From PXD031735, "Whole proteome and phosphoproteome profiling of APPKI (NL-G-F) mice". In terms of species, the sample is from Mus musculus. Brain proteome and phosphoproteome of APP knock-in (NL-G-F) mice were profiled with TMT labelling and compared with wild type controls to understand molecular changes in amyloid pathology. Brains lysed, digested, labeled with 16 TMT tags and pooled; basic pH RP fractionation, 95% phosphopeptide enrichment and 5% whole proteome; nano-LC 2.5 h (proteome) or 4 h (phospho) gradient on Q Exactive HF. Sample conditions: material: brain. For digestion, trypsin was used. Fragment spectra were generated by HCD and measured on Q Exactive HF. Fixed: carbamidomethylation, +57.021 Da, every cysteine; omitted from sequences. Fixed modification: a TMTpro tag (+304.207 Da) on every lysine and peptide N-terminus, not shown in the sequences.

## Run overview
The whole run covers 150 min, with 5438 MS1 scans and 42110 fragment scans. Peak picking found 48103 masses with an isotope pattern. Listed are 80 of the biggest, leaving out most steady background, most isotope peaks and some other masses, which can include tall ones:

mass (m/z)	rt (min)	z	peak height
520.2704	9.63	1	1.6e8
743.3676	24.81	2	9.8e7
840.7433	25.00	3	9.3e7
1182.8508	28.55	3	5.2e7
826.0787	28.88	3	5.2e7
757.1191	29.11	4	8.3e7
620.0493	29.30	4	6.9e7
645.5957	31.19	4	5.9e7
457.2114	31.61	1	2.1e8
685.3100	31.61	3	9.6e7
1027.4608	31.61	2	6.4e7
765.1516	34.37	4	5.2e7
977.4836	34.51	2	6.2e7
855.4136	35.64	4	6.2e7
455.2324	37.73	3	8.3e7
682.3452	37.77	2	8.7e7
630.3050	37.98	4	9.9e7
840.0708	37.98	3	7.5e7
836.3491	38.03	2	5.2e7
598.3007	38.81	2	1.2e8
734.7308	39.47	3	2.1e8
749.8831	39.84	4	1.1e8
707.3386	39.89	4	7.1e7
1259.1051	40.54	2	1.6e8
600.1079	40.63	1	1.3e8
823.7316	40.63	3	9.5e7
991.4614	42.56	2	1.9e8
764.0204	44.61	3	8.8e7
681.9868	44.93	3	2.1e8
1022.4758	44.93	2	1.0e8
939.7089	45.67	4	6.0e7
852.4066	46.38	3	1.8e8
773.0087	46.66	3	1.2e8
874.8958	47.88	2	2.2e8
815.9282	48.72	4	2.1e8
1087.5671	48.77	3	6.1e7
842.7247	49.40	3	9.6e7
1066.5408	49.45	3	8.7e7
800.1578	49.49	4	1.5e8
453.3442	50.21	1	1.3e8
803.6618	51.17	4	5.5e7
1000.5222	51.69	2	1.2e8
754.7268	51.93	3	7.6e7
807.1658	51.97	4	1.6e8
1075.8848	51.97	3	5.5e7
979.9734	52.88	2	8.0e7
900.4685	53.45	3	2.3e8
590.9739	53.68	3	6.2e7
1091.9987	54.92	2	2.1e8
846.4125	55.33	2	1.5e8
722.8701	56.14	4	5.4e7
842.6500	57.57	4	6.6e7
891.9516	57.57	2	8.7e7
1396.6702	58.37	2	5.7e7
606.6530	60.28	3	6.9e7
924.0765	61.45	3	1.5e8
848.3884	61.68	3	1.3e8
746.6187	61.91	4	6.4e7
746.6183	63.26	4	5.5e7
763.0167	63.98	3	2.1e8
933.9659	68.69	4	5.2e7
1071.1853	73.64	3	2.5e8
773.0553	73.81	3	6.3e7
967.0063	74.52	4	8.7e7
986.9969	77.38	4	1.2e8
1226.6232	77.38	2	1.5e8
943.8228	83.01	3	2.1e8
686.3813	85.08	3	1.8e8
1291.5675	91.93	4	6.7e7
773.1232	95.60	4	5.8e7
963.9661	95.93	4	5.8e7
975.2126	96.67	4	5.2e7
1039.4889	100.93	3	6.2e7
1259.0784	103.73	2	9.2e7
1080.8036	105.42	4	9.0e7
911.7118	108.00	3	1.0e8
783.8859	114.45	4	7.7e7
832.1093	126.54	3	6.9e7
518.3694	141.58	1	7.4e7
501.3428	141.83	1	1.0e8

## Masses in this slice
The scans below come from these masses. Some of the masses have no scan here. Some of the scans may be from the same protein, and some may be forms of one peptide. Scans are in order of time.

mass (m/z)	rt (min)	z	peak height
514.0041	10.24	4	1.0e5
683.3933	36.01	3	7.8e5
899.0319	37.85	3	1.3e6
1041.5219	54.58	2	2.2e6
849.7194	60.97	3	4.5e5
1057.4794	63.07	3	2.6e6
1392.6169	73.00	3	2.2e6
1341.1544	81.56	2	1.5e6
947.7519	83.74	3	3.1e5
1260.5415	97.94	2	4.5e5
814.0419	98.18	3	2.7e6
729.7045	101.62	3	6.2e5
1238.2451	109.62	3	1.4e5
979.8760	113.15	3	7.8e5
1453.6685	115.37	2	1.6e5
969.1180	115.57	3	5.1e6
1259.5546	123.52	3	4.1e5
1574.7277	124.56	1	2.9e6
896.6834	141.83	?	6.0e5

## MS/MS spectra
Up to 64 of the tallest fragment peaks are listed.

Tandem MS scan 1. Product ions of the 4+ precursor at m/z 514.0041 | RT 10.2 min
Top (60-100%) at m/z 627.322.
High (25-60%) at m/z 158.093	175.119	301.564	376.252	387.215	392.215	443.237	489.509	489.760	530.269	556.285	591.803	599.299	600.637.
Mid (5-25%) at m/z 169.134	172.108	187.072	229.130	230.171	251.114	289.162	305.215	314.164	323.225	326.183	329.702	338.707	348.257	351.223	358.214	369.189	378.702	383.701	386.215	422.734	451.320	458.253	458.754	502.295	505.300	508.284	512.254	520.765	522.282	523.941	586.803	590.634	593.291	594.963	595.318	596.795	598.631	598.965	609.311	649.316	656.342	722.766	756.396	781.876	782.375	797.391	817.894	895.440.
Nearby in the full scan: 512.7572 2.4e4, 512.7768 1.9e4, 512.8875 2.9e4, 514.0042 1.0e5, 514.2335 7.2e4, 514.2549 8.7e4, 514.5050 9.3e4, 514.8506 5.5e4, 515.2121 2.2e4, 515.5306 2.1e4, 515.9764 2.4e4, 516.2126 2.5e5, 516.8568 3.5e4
Matched peaks: 175.119 y1; 289.162 y3; 386.215 y4; 443.237 y5; 530.269 y6; 627.322 y7; 314.164 y7^2; 392.215 y8^2; 520.765 y10^2; 556.285 y11^2; 591.803 y12^2; 649.316 y13^2; 376.252 b1; 158.093 y1-17; 369.189 y4-17; 512.254 y6-18; 609.311 y7-18; 383.701 y8-17^2; 895.440 y9-17; 502.295 b3-98; 329.702 b4-98^2; 387.215 b5-98^2; 422.734 b6-98^2; 458.253 b7-98^2; 522.282 b8-98^2; 586.803 b9-98^2; 348.257 a1; 489.509 parent-98^4; 187.072 internal DA; 305.215 intact tag; 458.754 b7-98^2 isotope; 489.760 parent-98^4 isotope
Peptide: AGS(ph)RDAAQERPSGPGGR
Probability correct: 0.99
Not ruled out: none found
Protein: MAP6 domain-containing protein 1 (Map6d1, Q14BB9)

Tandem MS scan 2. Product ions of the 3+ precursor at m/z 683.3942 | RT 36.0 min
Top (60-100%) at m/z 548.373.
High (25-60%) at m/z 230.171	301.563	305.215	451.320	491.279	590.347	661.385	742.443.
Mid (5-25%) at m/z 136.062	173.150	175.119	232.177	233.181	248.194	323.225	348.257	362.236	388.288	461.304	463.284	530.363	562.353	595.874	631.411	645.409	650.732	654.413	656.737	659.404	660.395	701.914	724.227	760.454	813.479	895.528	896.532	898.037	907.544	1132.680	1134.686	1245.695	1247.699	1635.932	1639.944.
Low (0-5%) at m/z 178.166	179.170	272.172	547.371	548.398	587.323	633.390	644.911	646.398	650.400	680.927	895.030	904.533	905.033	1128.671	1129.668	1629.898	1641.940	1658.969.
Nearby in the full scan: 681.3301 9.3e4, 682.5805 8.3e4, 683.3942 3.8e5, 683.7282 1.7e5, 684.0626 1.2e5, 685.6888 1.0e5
Matched peaks: 451.320 y1; 548.373 y2; 362.236 b1; 491.279 b2; 590.347 b3; 661.385 b4; 595.874 b6^2; 660.395 b7^2; 530.363 y2-18; 631.411 y3-98; 760.454 y4-98; 645.409 y6-98^2; 680.927 y7-98^2; 701.914 b8-98^2; 463.284 a2; 562.353 a3; 633.390 a4; 650.732 parent-98^3; 659.404 internal PKE; 305.215 intact tag
Peptide: GEVAPKET(ph)PK
Probability correct: 0.99
Not ruled out: none found
Protein: MARCKS-related protein (Marcksl1, P28667)

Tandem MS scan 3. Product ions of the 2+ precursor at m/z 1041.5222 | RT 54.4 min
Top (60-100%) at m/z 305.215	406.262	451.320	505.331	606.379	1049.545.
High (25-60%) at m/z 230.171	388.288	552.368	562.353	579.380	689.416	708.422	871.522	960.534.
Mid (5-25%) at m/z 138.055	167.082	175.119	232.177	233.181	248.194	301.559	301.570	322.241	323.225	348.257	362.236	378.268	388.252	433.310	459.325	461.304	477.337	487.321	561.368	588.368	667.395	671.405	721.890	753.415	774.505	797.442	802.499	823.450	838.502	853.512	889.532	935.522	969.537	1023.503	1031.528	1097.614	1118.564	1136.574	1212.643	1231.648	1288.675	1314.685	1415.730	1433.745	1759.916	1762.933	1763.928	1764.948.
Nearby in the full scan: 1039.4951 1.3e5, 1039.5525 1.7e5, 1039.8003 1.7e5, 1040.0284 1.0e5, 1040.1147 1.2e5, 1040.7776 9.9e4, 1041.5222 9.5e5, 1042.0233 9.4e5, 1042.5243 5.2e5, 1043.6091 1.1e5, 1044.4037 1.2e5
Matched peaks: 451.320 y1; 579.380 y2; 708.422 y3; 823.450 y4; 1049.545 y6; 406.262 b1; 505.331 b2; 606.379 b3; 753.415 b4; 433.310 y1-18; 561.368 y2-18; 562.353 y2-17; 1031.528 y6-18; 1118.564 y7-98; 1231.648 y8-98; 487.321 b2-18; 588.368 b3-18; 689.416 b4-64; 802.499 b5-64; 935.522 b6-98; 378.268 a1; 477.337 a2; 305.215 intact tag
Peptide: TVTM(ox)IS(ph)PEDEQK
Probability correct: 0.99
Not ruled out: none found
Protein: Uncharacterized protein KIAA0513 (Kiaa0513, Q8R0A7)

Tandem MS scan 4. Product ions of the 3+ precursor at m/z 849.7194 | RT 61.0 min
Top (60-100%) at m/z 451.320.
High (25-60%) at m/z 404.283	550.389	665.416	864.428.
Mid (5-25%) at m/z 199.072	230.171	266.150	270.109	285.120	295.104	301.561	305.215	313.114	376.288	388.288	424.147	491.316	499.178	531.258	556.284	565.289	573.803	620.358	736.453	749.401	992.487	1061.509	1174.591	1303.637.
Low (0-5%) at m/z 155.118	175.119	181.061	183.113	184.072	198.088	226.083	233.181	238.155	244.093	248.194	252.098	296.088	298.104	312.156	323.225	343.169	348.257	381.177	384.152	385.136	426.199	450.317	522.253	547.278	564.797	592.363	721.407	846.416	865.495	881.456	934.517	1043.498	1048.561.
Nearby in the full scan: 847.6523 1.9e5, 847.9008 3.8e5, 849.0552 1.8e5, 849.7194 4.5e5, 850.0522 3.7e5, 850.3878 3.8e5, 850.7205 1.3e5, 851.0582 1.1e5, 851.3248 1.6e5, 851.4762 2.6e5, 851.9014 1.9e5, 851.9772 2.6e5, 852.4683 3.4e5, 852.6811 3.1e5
Matched peaks: 451.320 y1; 550.389 y2; 665.416 y3; 736.453 y4; 865.495 y5; 404.283 b1; 491.316 b2; 620.358 b3; 749.401 b4; 864.428 b5; 992.487 b6; 934.517 y6-98; 1048.561 y7-98; 846.416 b5-18; 1061.509 b7-98; 1174.591 b8-98; 1303.637 b9-98; 376.288 a1; 592.363 a3; 721.407 a4; 244.093 internal DQ; 305.215 intact tag
Peptide: VSEEDQS(ph)LENS(ph)EADVK
Probability correct: 0.99
Not ruled out: none found
Protein: ATP-binding cassette sub-family A member 2 (Abca2, P41234)

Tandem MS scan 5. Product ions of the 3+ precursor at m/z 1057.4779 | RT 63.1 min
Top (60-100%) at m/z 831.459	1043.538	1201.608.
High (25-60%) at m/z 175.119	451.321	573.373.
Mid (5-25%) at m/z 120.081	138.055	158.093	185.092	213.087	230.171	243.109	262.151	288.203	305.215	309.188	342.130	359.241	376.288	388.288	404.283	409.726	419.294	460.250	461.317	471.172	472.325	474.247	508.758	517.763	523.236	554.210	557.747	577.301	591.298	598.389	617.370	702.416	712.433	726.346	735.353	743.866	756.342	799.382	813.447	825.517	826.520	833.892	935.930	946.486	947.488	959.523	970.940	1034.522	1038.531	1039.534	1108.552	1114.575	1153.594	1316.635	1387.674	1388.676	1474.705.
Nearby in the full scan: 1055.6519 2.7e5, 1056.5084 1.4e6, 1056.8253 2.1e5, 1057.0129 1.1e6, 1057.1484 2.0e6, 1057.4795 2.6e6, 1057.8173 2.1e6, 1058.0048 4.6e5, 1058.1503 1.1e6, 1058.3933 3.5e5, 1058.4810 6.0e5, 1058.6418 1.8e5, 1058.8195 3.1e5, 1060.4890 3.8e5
Matched peaks: 175.119 y1; 288.203 y2; 359.241 y3; 472.325 y4; 573.373 y5; 702.416 y6; 831.459 y7; 946.486 y8; 1043.538 y9; 1114.575 y10; 1201.608 y11; 1316.635 y12; 1387.674 y13; 1474.705 y14; 461.317 b1; 523.236 b6^2; 158.093 y1-17; 813.447 y7-18; 617.370 b3-98; 309.188 b3-98^2; 409.726 b5-98^2; 947.488 b6-98; 474.247 b6-98^2; 1034.522 b7-98; 517.763 b7-98^2; 557.747 b7-18^2; 591.298 b8-98^2; 735.353 b11-98^2; 799.382 b12-98^2; 935.930 b15-98^2; 185.092 internal PD-28; 213.087 internal PD; 243.109 internal NQ; 342.130 internal PDE; 471.172 internal PDEE; 120.081 F immonium; 305.215 intact tag; 1388.676 y13 isotope
Peptide: RSS(ph)SNESFSSNQSADSAPDEETLALR via the M+1 peak
Probability correct: 0.55
Not ruled out: RS(ph)SSNESFSSNQSADSAPDEETLALR via the M+1 peak [0.40]
Localization is not certain.
Protein: Uncharacterized protein KIAA0513 (Kiaa0513, Q8R0A7)

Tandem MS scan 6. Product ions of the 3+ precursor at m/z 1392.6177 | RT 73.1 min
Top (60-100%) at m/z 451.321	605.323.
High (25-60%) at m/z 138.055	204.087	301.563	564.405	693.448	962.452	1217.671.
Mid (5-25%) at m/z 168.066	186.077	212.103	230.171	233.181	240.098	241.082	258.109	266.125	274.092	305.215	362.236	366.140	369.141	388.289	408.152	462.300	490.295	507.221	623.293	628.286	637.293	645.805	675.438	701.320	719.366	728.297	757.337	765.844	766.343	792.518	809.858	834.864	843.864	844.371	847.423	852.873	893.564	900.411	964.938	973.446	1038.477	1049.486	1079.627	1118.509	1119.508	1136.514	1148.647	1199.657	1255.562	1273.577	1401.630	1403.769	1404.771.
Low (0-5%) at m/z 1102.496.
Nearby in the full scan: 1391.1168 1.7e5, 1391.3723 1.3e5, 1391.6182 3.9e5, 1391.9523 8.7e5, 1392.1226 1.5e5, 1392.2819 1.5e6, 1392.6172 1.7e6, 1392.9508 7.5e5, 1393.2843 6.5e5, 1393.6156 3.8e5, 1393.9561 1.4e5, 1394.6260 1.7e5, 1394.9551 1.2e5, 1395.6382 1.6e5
Matched peaks: 451.321 y1; 564.405 y2; 693.448 y3; 792.518 y4; 893.564 y5; 1079.627 y7; 362.236 b1; 490.295 b2; 605.323 b3; 719.366 b4; 847.423 b5; 962.452 b6; 1049.486 b7; 1136.514 b8; 1273.577 b9; 637.293 b9^2; 1401.630 b10; 701.320 b10^2; 765.844 b11^2; 852.873 b13^2; 973.446 b15^2; 675.438 y3-18; 1148.647 y8-98; 1118.509 b8-18; 1255.562 b9-18; 628.286 b9-18^2; 843.864 b13-18^2; 900.411 b14-18^2; 964.938 b15-17^2; 462.300 a2; 240.098 internal QE-18; 258.109 internal QE; 266.125 internal HQ; 305.215 intact tag; 766.343 b11^2 isotope; 844.371 b13-18^2 isotope; 1119.508 b8-18 isotope
Peptide: GQDNQDSSHQESSLQQEAGEDSVS(ph)S(ph)GETVELK via the M+2 peak
Probability correct: 0.35
Not ruled out: GQDNQDSSHQESSLQQEAGEDS(ph)VSS(ph)GETVELK via the M+2 peak [0.25]; GQDNQDSSHQESS(ph)LQQEAGEDSVSS(ph)GETVELK via the M+2 peak [0.10]; GQDNQDSSHQES(ph)SLQQEAGEDSVSS(ph)GETVELK via the M+2 peak [0.10]; something else [0.20]
Localization is not certain.
Protein: Oxidation resistance protein 1 (Oxr1, Q4KMM3)

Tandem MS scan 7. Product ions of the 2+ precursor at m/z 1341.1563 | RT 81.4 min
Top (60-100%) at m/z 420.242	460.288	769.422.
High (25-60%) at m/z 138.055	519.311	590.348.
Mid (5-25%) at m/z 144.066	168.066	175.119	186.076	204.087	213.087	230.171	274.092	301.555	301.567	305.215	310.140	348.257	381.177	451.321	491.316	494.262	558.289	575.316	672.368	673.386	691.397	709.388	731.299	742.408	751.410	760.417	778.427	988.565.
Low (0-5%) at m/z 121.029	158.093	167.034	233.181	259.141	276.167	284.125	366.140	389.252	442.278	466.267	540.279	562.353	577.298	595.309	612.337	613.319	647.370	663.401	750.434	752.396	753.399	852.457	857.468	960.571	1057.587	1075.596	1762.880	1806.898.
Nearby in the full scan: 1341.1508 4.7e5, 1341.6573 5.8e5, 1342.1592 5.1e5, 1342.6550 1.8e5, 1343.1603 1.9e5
Matched peaks: 175.119 y1; 276.167 y2; 389.252 y3; 460.288 y4; 575.316 y5; 672.368 y6; 769.422 y7; 420.242 b1; 519.311 b2; 590.348 b3; 691.397 b4; 778.427 b5; 988.565 b7; 1075.596 b8; 158.093 y1-17; 259.141 y2-17; 442.278 y4-18; 558.289 y5-17; 751.410 y7-18; 752.396 y7-17; 852.457 y8-98; 673.386 b4-18; 760.417 b5-18; 857.468 b6-18; 1057.587 b8-18; 491.316 a2; 562.353 a3; 663.401 a4; 750.434 a5; 960.571 a7; 213.087 internal PD; 284.125 internal PDA; 310.140 internal PPD; 381.177 internal PPDA; 494.262 internal PPDAL; 595.309 internal PPDALT; 305.215 intact tag
Peptide: DVATSPISPTENNTT(ph)PPDALTR
Probability correct: 0.90
Not ruled out: none found
Protein: non-specific serine/threonine protein kinase (Pak1, G5E884)

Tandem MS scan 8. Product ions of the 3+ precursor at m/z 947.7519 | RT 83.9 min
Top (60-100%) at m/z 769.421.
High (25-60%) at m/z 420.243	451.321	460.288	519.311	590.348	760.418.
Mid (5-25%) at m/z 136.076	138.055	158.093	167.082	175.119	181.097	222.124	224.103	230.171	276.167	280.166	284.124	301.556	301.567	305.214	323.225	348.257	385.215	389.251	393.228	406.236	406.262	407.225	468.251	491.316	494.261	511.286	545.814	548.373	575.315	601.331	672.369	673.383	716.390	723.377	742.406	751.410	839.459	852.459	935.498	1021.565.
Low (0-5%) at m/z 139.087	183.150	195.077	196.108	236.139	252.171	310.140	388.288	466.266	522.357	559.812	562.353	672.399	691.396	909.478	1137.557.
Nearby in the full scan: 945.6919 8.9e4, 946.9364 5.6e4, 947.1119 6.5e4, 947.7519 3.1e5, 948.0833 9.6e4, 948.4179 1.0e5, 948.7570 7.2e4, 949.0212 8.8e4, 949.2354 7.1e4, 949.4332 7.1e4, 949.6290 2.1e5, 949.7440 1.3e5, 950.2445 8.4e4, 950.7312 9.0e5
Against scan 7, this peptide measures about 159.94 Da heavier. Shared peaks include scan 7's b4, y1, y2, y3, y4, y5, y6 and y7.
Matched peaks: 175.119 y1; 276.167 y2; 389.251 y3; 460.288 y4; 575.315 y5; 672.369 y6; 769.421 y7; 385.215 y7^2; 420.243 b1; 519.311 b2; 590.348 b3; 691.396 b4; 158.093 y1-17; 751.410 y7-18; 852.459 y8-98; 673.383 b4-18; 760.418 b5-98; 1137.557 b8-98; 491.316 a2; 562.353 a3; 284.124 internal PDA; 310.140 internal PPD; 494.261 internal PPDAL; 305.214 intact tag
Peptide: DVATS(ph)PIS(ph)PTENNTT(ph)PPDALTR
Probability correct: 0.80
Not ruled out: DVATS(ph)PISPT(ph)ENNTT(ph)PPDALTR [0.05]; DVATS(ph)PISPTENNT(ph)T(ph)PPDALTR [0.05]
Localization is not certain.
Protein: non-specific serine/threonine protein kinase (Pak1, G5E884)

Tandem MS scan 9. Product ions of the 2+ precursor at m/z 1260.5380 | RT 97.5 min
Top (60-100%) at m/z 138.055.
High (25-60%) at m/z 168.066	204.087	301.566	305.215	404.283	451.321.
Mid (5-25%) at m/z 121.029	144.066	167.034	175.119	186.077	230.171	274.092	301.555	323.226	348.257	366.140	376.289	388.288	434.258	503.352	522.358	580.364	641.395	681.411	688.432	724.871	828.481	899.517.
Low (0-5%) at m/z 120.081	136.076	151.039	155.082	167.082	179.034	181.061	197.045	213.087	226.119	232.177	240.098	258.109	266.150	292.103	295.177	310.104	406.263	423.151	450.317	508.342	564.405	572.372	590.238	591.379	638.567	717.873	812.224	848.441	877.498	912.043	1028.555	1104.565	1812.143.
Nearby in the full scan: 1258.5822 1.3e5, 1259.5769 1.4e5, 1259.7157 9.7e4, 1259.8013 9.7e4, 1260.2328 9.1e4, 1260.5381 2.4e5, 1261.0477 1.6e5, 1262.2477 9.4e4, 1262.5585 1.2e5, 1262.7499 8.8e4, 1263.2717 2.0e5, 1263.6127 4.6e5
Matched peaks: 451.321 y1; 580.364 y2; 681.411 y3; 828.481 y4; 899.517 y5; 1028.555 y6; 404.283 b1; 503.352 b2; 572.372 b3-98; 376.289 a1; 120.081 F immonium; 305.215 intact tag
Peptide: VVS(ph)S(ph)TS(ph)EEEEAFTEK
Probability correct: 0.35
Not ruled out: VVS(ph)S(ph)T(ph)SEEEEAFTEK [0.25]; VVS(ph)ST(ph)S(ph)EEEEAFTEK [0.25]; VVSS(ph)T(ph)S(ph)EEEEAFTEK [0.10]
Localization is not certain.
Protein: Oxidation resistance protein 1 (Oxr1, Q4KMM3)

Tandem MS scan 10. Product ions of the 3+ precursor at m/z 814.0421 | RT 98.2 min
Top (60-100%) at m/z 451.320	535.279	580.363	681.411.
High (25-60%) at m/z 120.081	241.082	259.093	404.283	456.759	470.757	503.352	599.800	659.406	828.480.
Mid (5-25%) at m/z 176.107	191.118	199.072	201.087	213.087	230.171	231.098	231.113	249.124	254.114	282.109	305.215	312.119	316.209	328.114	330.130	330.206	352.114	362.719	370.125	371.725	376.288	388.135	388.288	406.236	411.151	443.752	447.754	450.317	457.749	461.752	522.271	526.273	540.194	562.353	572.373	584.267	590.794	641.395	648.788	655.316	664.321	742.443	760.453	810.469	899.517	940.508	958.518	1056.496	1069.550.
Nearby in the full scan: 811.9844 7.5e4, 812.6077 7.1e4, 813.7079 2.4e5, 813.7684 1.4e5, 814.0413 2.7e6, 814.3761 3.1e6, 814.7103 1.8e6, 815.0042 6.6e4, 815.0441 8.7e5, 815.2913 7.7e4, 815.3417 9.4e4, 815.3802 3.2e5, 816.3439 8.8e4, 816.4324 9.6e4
Matched peaks: 451.320 y1; 580.363 y2; 681.411 y3; 828.480 y4; 899.517 y5; 404.283 b1; 503.352 b2; 562.353 y2-18; 810.469 y4-18; 572.373 b3-98; 659.406 b4-98; 760.453 b5-98; 1056.496 b7-98; 376.288 a1; 201.087 internal EA; 213.087 internal TE-18; 231.098 internal TE; 231.113 internal FT-18; 241.082 internal EE-18; 249.124 internal FT; 259.093 internal EE; 312.119 internal EEA-18; 330.130 internal EEA; 370.125 internal EEE-18; 388.135 internal EEE; 120.081 F immonium; 305.215 intact tag
Peptide: VVS(ph)STS(ph)EEEEAFTEK
Probability correct: 0.80
Not ruled out: VVSS(ph)TS(ph)EEEEAFTEK [0.15]
Localization is not certain.
Protein: Oxidation resistance protein 1 (Oxr1, Q4KMM3)

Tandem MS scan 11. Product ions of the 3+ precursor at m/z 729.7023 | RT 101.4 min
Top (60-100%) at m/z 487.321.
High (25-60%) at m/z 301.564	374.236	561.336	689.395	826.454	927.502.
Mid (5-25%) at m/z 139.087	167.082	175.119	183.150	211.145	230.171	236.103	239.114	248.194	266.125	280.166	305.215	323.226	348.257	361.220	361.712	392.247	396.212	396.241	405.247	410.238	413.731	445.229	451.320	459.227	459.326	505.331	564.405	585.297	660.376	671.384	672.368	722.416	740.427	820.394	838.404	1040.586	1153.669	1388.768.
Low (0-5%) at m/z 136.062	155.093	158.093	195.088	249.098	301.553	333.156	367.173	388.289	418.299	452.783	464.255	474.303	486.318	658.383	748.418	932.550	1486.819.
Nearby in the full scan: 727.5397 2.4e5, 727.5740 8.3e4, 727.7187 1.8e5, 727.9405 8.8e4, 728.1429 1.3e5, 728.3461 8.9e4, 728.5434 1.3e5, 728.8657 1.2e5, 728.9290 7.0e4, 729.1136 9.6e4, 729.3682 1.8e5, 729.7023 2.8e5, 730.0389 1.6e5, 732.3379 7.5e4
Matched peaks: 175.119 y1; 361.220 y3; 474.303 y4; 561.336 y5; 689.395 y6; 826.454 y7; 413.731 y7^2; 927.502 y8; 464.255 y8^2; 1040.586 y9; 1153.669 y10; 392.247 b1; 505.331 b2; 158.093 y1-17; 671.384 y6-18; 672.368 y6-17; 660.376 y12-98^2; 487.321 b2-18; 838.404 b5-98; 183.150 internal LP-28; 211.145 internal LP; 239.114 internal TH; 266.125 internal HQ; 367.173 internal THQ; 305.215 intact tag
Peptide: SLPS(ph)S(ph)PLLTHQSISVR via the M+1 peak
Probability correct: 0.90
Not ruled out: S(ph)LPSS(ph)PLLTHQSISVR via the M+1 peak [0.05]
Localization is not certain.
Protein: Tetratricopeptide repeat, ankyrin repeat and coiled-coil containing 2 (Tanc2, A0A140LJD2)

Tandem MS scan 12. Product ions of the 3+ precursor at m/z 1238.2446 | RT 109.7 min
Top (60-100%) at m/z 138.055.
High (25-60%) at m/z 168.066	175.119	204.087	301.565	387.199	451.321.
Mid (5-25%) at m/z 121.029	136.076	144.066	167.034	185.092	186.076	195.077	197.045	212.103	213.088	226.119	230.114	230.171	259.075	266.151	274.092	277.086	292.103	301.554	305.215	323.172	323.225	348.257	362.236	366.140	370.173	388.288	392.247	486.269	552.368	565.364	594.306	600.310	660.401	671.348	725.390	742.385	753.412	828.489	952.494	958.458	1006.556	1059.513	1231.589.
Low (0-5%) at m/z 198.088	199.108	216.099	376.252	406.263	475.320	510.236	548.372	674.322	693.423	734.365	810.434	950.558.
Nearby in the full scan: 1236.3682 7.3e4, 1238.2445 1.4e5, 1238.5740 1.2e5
Matched peaks: 175.119 y1; 387.199 y3; 486.269 y4; 600.310 y5; 671.348 y6; 742.385 y7; 958.458 y9; 1059.513 y10; 1231.589 y12; 392.247 b1; 594.306 b3; 370.173 y3-17; 734.365 b5-98; 305.215 intact tag
Peptide: SSDAS(ph)SESVQTVSQM(ox)EVQSLTATSEAANVPDR via the M+1 peak
Probability correct: 0.40
Not ruled out: SSDASS(ph)ESVQTVSQM(ox)EVQSLTATSEAANVPDR via the M+1 peak [0.25]; SSDASSES(ph)VQTVSQM(ox)EVQSLTATSEAANVPDR via the M+1 peak [0.15]; something else [0.20]
Localization is not certain.
Protein: Oxidation resistance protein 1 (Oxr1, Q4KMM3), if the peptide is right

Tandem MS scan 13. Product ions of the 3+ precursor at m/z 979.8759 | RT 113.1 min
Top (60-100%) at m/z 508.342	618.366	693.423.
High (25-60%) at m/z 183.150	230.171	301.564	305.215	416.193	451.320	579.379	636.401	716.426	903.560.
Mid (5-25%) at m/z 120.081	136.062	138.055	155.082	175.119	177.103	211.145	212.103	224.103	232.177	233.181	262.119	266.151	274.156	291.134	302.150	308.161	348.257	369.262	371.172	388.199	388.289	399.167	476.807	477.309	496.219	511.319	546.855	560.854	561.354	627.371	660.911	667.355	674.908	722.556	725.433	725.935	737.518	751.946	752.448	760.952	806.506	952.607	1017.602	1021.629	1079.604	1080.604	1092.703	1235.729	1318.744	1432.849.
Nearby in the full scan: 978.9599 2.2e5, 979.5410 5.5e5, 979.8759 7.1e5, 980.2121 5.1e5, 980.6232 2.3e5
Matched peaks: 451.320 y1; 508.342 y2; 579.379 y3; 636.401 y4; 693.423 y5; 806.506 y6; 903.560 y7; 1017.602 y8; 1318.744 y11; 737.518 b1; 369.262 b1^2; 952.607 b3; 476.807 b3^2; 667.355 b6^2; 1021.629 b4-98; 511.319 b4-98^2; 560.854 b5-98^2; 1235.729 b6-98; 618.366 b6-98^2; 674.908 b7-98^2; 725.433 b8-98^2; 760.952 b9-98^2; 155.082 internal PG; 183.150 internal PL-28; 211.145 internal PL; 212.103 internal NP; 262.119 internal FN; 302.150 internal PGF; 416.193 internal PGFN; 120.081 F immonium; 305.215 intact tag; 477.309 b3^2 isotope; 561.354 b5-98^2 isotope; 725.935 b8-98^2 isotope
Peptide: KSQS(ph)VDITAPGFNPLGGAGK via the M+1 peak
Probability correct: 0.99
Not ruled out: none found
Protein: Oxidation resistance protein 1 (Oxr1, Q4KMM3)

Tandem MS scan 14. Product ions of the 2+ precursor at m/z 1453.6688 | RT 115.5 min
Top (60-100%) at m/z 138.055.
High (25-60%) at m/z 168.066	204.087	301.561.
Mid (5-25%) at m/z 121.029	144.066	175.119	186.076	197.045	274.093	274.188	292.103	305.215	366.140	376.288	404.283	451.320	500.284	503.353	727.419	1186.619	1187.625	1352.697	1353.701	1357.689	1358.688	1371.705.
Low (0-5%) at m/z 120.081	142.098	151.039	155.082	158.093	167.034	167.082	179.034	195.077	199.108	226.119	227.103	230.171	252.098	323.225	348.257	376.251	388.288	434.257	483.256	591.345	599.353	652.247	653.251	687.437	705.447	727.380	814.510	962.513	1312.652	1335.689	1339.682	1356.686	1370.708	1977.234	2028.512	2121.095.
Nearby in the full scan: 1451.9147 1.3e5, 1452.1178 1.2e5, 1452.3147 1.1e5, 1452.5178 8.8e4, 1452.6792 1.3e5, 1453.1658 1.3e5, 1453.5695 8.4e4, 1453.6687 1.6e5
Matched peaks: 175.119 y1; 274.188 y2; 500.284 y4; 599.353 y5; 1186.619 y11; 404.283 b1; 503.353 b2; 705.447 b4; 158.093 y1-17; 483.256 y4-17; 1352.697 y13-98; 687.437 b4-18; 1356.686 b10-98; 727.380 b11-98^2; 376.288 a1; 226.119 internal PGA; 120.081 F immonium; 305.215 intact tag; 1187.625 y11 isotope; 1353.701 y13-98 isotope; 1357.689 b10-98 isotope; 1358.688 b10-98 2nd isotope
Peptide: VVTTHSS(ph)GWDPS(ph)PGASFQVPEVR via the M+2 peak
Probability correct: 0.50
Not ruled out: VVTTHS(ph)SGWDPS(ph)PGASFQVPEVR via the M+2 peak [0.45]
Localization is not certain.
Protein: MAP6 domain-containing protein 1 (Map6d1, Q14BB9)

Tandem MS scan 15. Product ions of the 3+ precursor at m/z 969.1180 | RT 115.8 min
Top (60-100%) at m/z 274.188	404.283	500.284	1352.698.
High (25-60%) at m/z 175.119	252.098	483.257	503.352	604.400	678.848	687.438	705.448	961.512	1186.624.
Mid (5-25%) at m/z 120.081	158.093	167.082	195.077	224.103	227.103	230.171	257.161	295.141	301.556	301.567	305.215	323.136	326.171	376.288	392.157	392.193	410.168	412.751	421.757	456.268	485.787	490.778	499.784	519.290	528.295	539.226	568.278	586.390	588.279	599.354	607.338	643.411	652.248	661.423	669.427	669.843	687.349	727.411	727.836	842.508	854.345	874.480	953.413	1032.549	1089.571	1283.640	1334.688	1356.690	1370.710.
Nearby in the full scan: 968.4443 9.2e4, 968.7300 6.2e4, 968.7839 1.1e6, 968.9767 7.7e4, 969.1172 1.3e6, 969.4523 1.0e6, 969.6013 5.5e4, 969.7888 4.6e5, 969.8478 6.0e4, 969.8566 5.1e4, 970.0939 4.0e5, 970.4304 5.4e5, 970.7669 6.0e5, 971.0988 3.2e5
Matched peaks: 175.119 y1; 274.188 y2; 500.284 y4; 599.354 y5; 727.411 y6; 874.480 y7; 961.512 y8; 1032.549 y9; 1089.571 y10; 1186.624 y11; 404.283 b1; 503.352 b2; 604.400 b3; 705.448 b4; 842.508 b5; 421.757 b5^2; 727.836 b10^2; 158.093 y1-17; 257.161 y2-17; 483.257 y4-17; 1352.698 y13-98; 586.390 b3-18; 687.438 b4-18; 412.751 b5-18^2; 456.268 b6-98^2; 499.784 b7-98^2; 528.295 b8-98^2; 568.278 b8-18^2; 1356.690 b10-98; 678.848 b10-98^2; 376.288 a1; 227.103 internal PE; 326.171 internal VPE; 588.279 internal PGASFQ; 120.081 F immonium; 305.215 intact tag
Peptide: VVTTHS(ph)SGWDPS(ph)PGASFQVPEVR via the M+1 peak
Probability correct: 0.90
Not ruled out: VVTTHSS(ph)GWDPS(ph)PGASFQVPEVR via the M+1 peak [0.05]
Localization is not certain.
Protein: MAP6 domain-containing protein 1 (Map6d1, Q14BB9)

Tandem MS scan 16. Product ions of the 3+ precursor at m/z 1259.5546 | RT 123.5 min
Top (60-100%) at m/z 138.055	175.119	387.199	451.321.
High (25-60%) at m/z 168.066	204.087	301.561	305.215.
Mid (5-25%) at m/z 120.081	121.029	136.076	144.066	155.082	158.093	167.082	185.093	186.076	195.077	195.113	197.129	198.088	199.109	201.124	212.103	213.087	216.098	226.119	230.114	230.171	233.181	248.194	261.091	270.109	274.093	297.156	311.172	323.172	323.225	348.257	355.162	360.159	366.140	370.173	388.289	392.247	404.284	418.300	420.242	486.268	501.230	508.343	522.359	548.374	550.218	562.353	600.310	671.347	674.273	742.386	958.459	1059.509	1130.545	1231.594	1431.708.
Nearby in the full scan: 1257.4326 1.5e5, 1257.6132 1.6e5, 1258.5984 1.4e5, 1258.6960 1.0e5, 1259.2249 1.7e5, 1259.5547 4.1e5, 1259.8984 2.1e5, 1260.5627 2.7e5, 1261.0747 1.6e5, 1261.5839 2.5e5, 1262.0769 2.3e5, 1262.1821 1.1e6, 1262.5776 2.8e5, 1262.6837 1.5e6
Matched peaks: 175.119 y1; 387.199 y3; 486.268 y4; 600.310 y5; 671.347 y6; 742.386 y7; 958.459 y9; 1059.509 y10; 1130.545 y11; 1231.594 y12; 1431.708 y14; 392.247 b1; 674.273 b3; 158.093 y1-17; 370.173 y3-17; 311.172 internal NVP; 360.159 internal MEV; 305.215 intact tag
Peptide: SS(ph)DAS(ph)SESVQTVSQMEVQSLTATSEAANVPDR via the M+1 peak
Probability correct: 0.15
Not ruled out: SS(ph)DASS(ph)ESVQTVSQMEVQSLTATSEAANVPDR via the M+1 peak [0.10]; SS(ph)DAS(ph)SESVQTVSQMEVQ(deam)SLTATSEAANVPDR [0.10]; SS(ph)DAS(ph)SESVQTVSQ(deam)MEVQSLTATSEAANVPDR [0.10]; something else [0.55]
Protein: Oxidation resistance protein 1 (Oxr1, Q4KMM3), if the peptide is right

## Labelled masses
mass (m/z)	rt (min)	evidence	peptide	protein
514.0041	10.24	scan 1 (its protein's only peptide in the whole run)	AGS(ph)RDAAQERPSGPGGR	Map6d1 (rests on one peptide)
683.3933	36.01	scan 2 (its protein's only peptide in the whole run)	GEVAPKET(ph)PK	Marcksl1 (rests on one peptide)
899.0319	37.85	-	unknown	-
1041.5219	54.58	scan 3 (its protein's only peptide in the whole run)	TVTM(ox)IS(ph)PEDEQK	Kiaa0513 (rests on one peptide)
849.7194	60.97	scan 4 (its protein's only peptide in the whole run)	VSEEDQS(ph)LENS(ph)EADVK	Abca2 (rests on one peptide)
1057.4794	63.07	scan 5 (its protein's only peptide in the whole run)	RSS(ph)SNESFSSNQSADSAPDEETLALR via the M+1 peak (site uncertain)	Kiaa0513 (rests on one peptide)
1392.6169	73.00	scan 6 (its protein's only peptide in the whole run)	GQDNQDSSHQESSLQQEAGEDSVS(ph)S(ph)GETVELK via the M+2 peak (site uncertain)	Oxr1 (rests on one peptide)
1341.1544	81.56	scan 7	DVATSPISPTENNTT(ph)PPDALTR	Pak1
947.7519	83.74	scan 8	DVATS(ph)PIS(ph)PTENNTT(ph)PPDALTR (site uncertain)	Pak1
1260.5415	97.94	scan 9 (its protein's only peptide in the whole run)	VVS(ph)S(ph)TS(ph)EEEEAFTEK (site uncertain)	Oxr1 (rests on one peptide)
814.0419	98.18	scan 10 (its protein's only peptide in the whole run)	VVS(ph)STS(ph)EEEEAFTEK (site uncertain)	Oxr1 (rests on one peptide)
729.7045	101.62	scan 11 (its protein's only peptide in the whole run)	SLPS(ph)S(ph)PLLTHQSISVR via the M+1 peak (site uncertain)	Tanc2 (rests on one peptide)
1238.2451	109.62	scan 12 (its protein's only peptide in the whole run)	SSDAS(ph)SESVQTVSQM(ox)EVQSLTATSEAANVPDR via the M+1 peak (only a guess)	Oxr1, if the peptide is right (rests on one peptide)
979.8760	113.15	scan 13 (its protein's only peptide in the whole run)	KSQS(ph)VDITAPGFNPLGGAGK via the M+1 peak	Oxr1 (rests on one peptide)
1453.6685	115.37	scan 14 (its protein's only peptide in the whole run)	VVTTHSS(ph)GWDPS(ph)PGASFQVPEVR via the M+2 peak (site uncertain)	Map6d1 (rests on one peptide)
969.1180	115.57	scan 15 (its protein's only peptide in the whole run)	VVTTHS(ph)SGWDPS(ph)PGASFQVPEVR via the M+1 peak (site uncertain)	Map6d1 (rests on one peptide)
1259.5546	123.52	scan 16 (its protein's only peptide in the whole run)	SS(ph)DAS(ph)SESVQTVSQMEVQSLTATSEAANVPDR via the M+1 peak (only a guess)	Oxr1, if the peptide is right (rests on one peptide)
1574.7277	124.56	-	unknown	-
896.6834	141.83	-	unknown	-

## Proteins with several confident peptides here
- Scans 1, 14 and 15: 2 peptides of MAP6 domain-containing protein 1 (Map6d1, Q14BB9). These scans cover residues 80-96 and 149-171 of its 191 residues.
- Scans 3 and 5: 2 peptides of Uncharacterized protein KIAA0513 (Kiaa0513, Q8R0A7). These scans cover residues 71-96 and 270-281 of its 407 residues.
- Scans 6, 9, 10 and 13: 3 peptides of Oxidation resistance protein 1 (Oxr1, Q4KMM3). These scans cover residues 12-31, 199-213 and 439-470 of its 866 residues. Scans 12 and 16 may belong here too.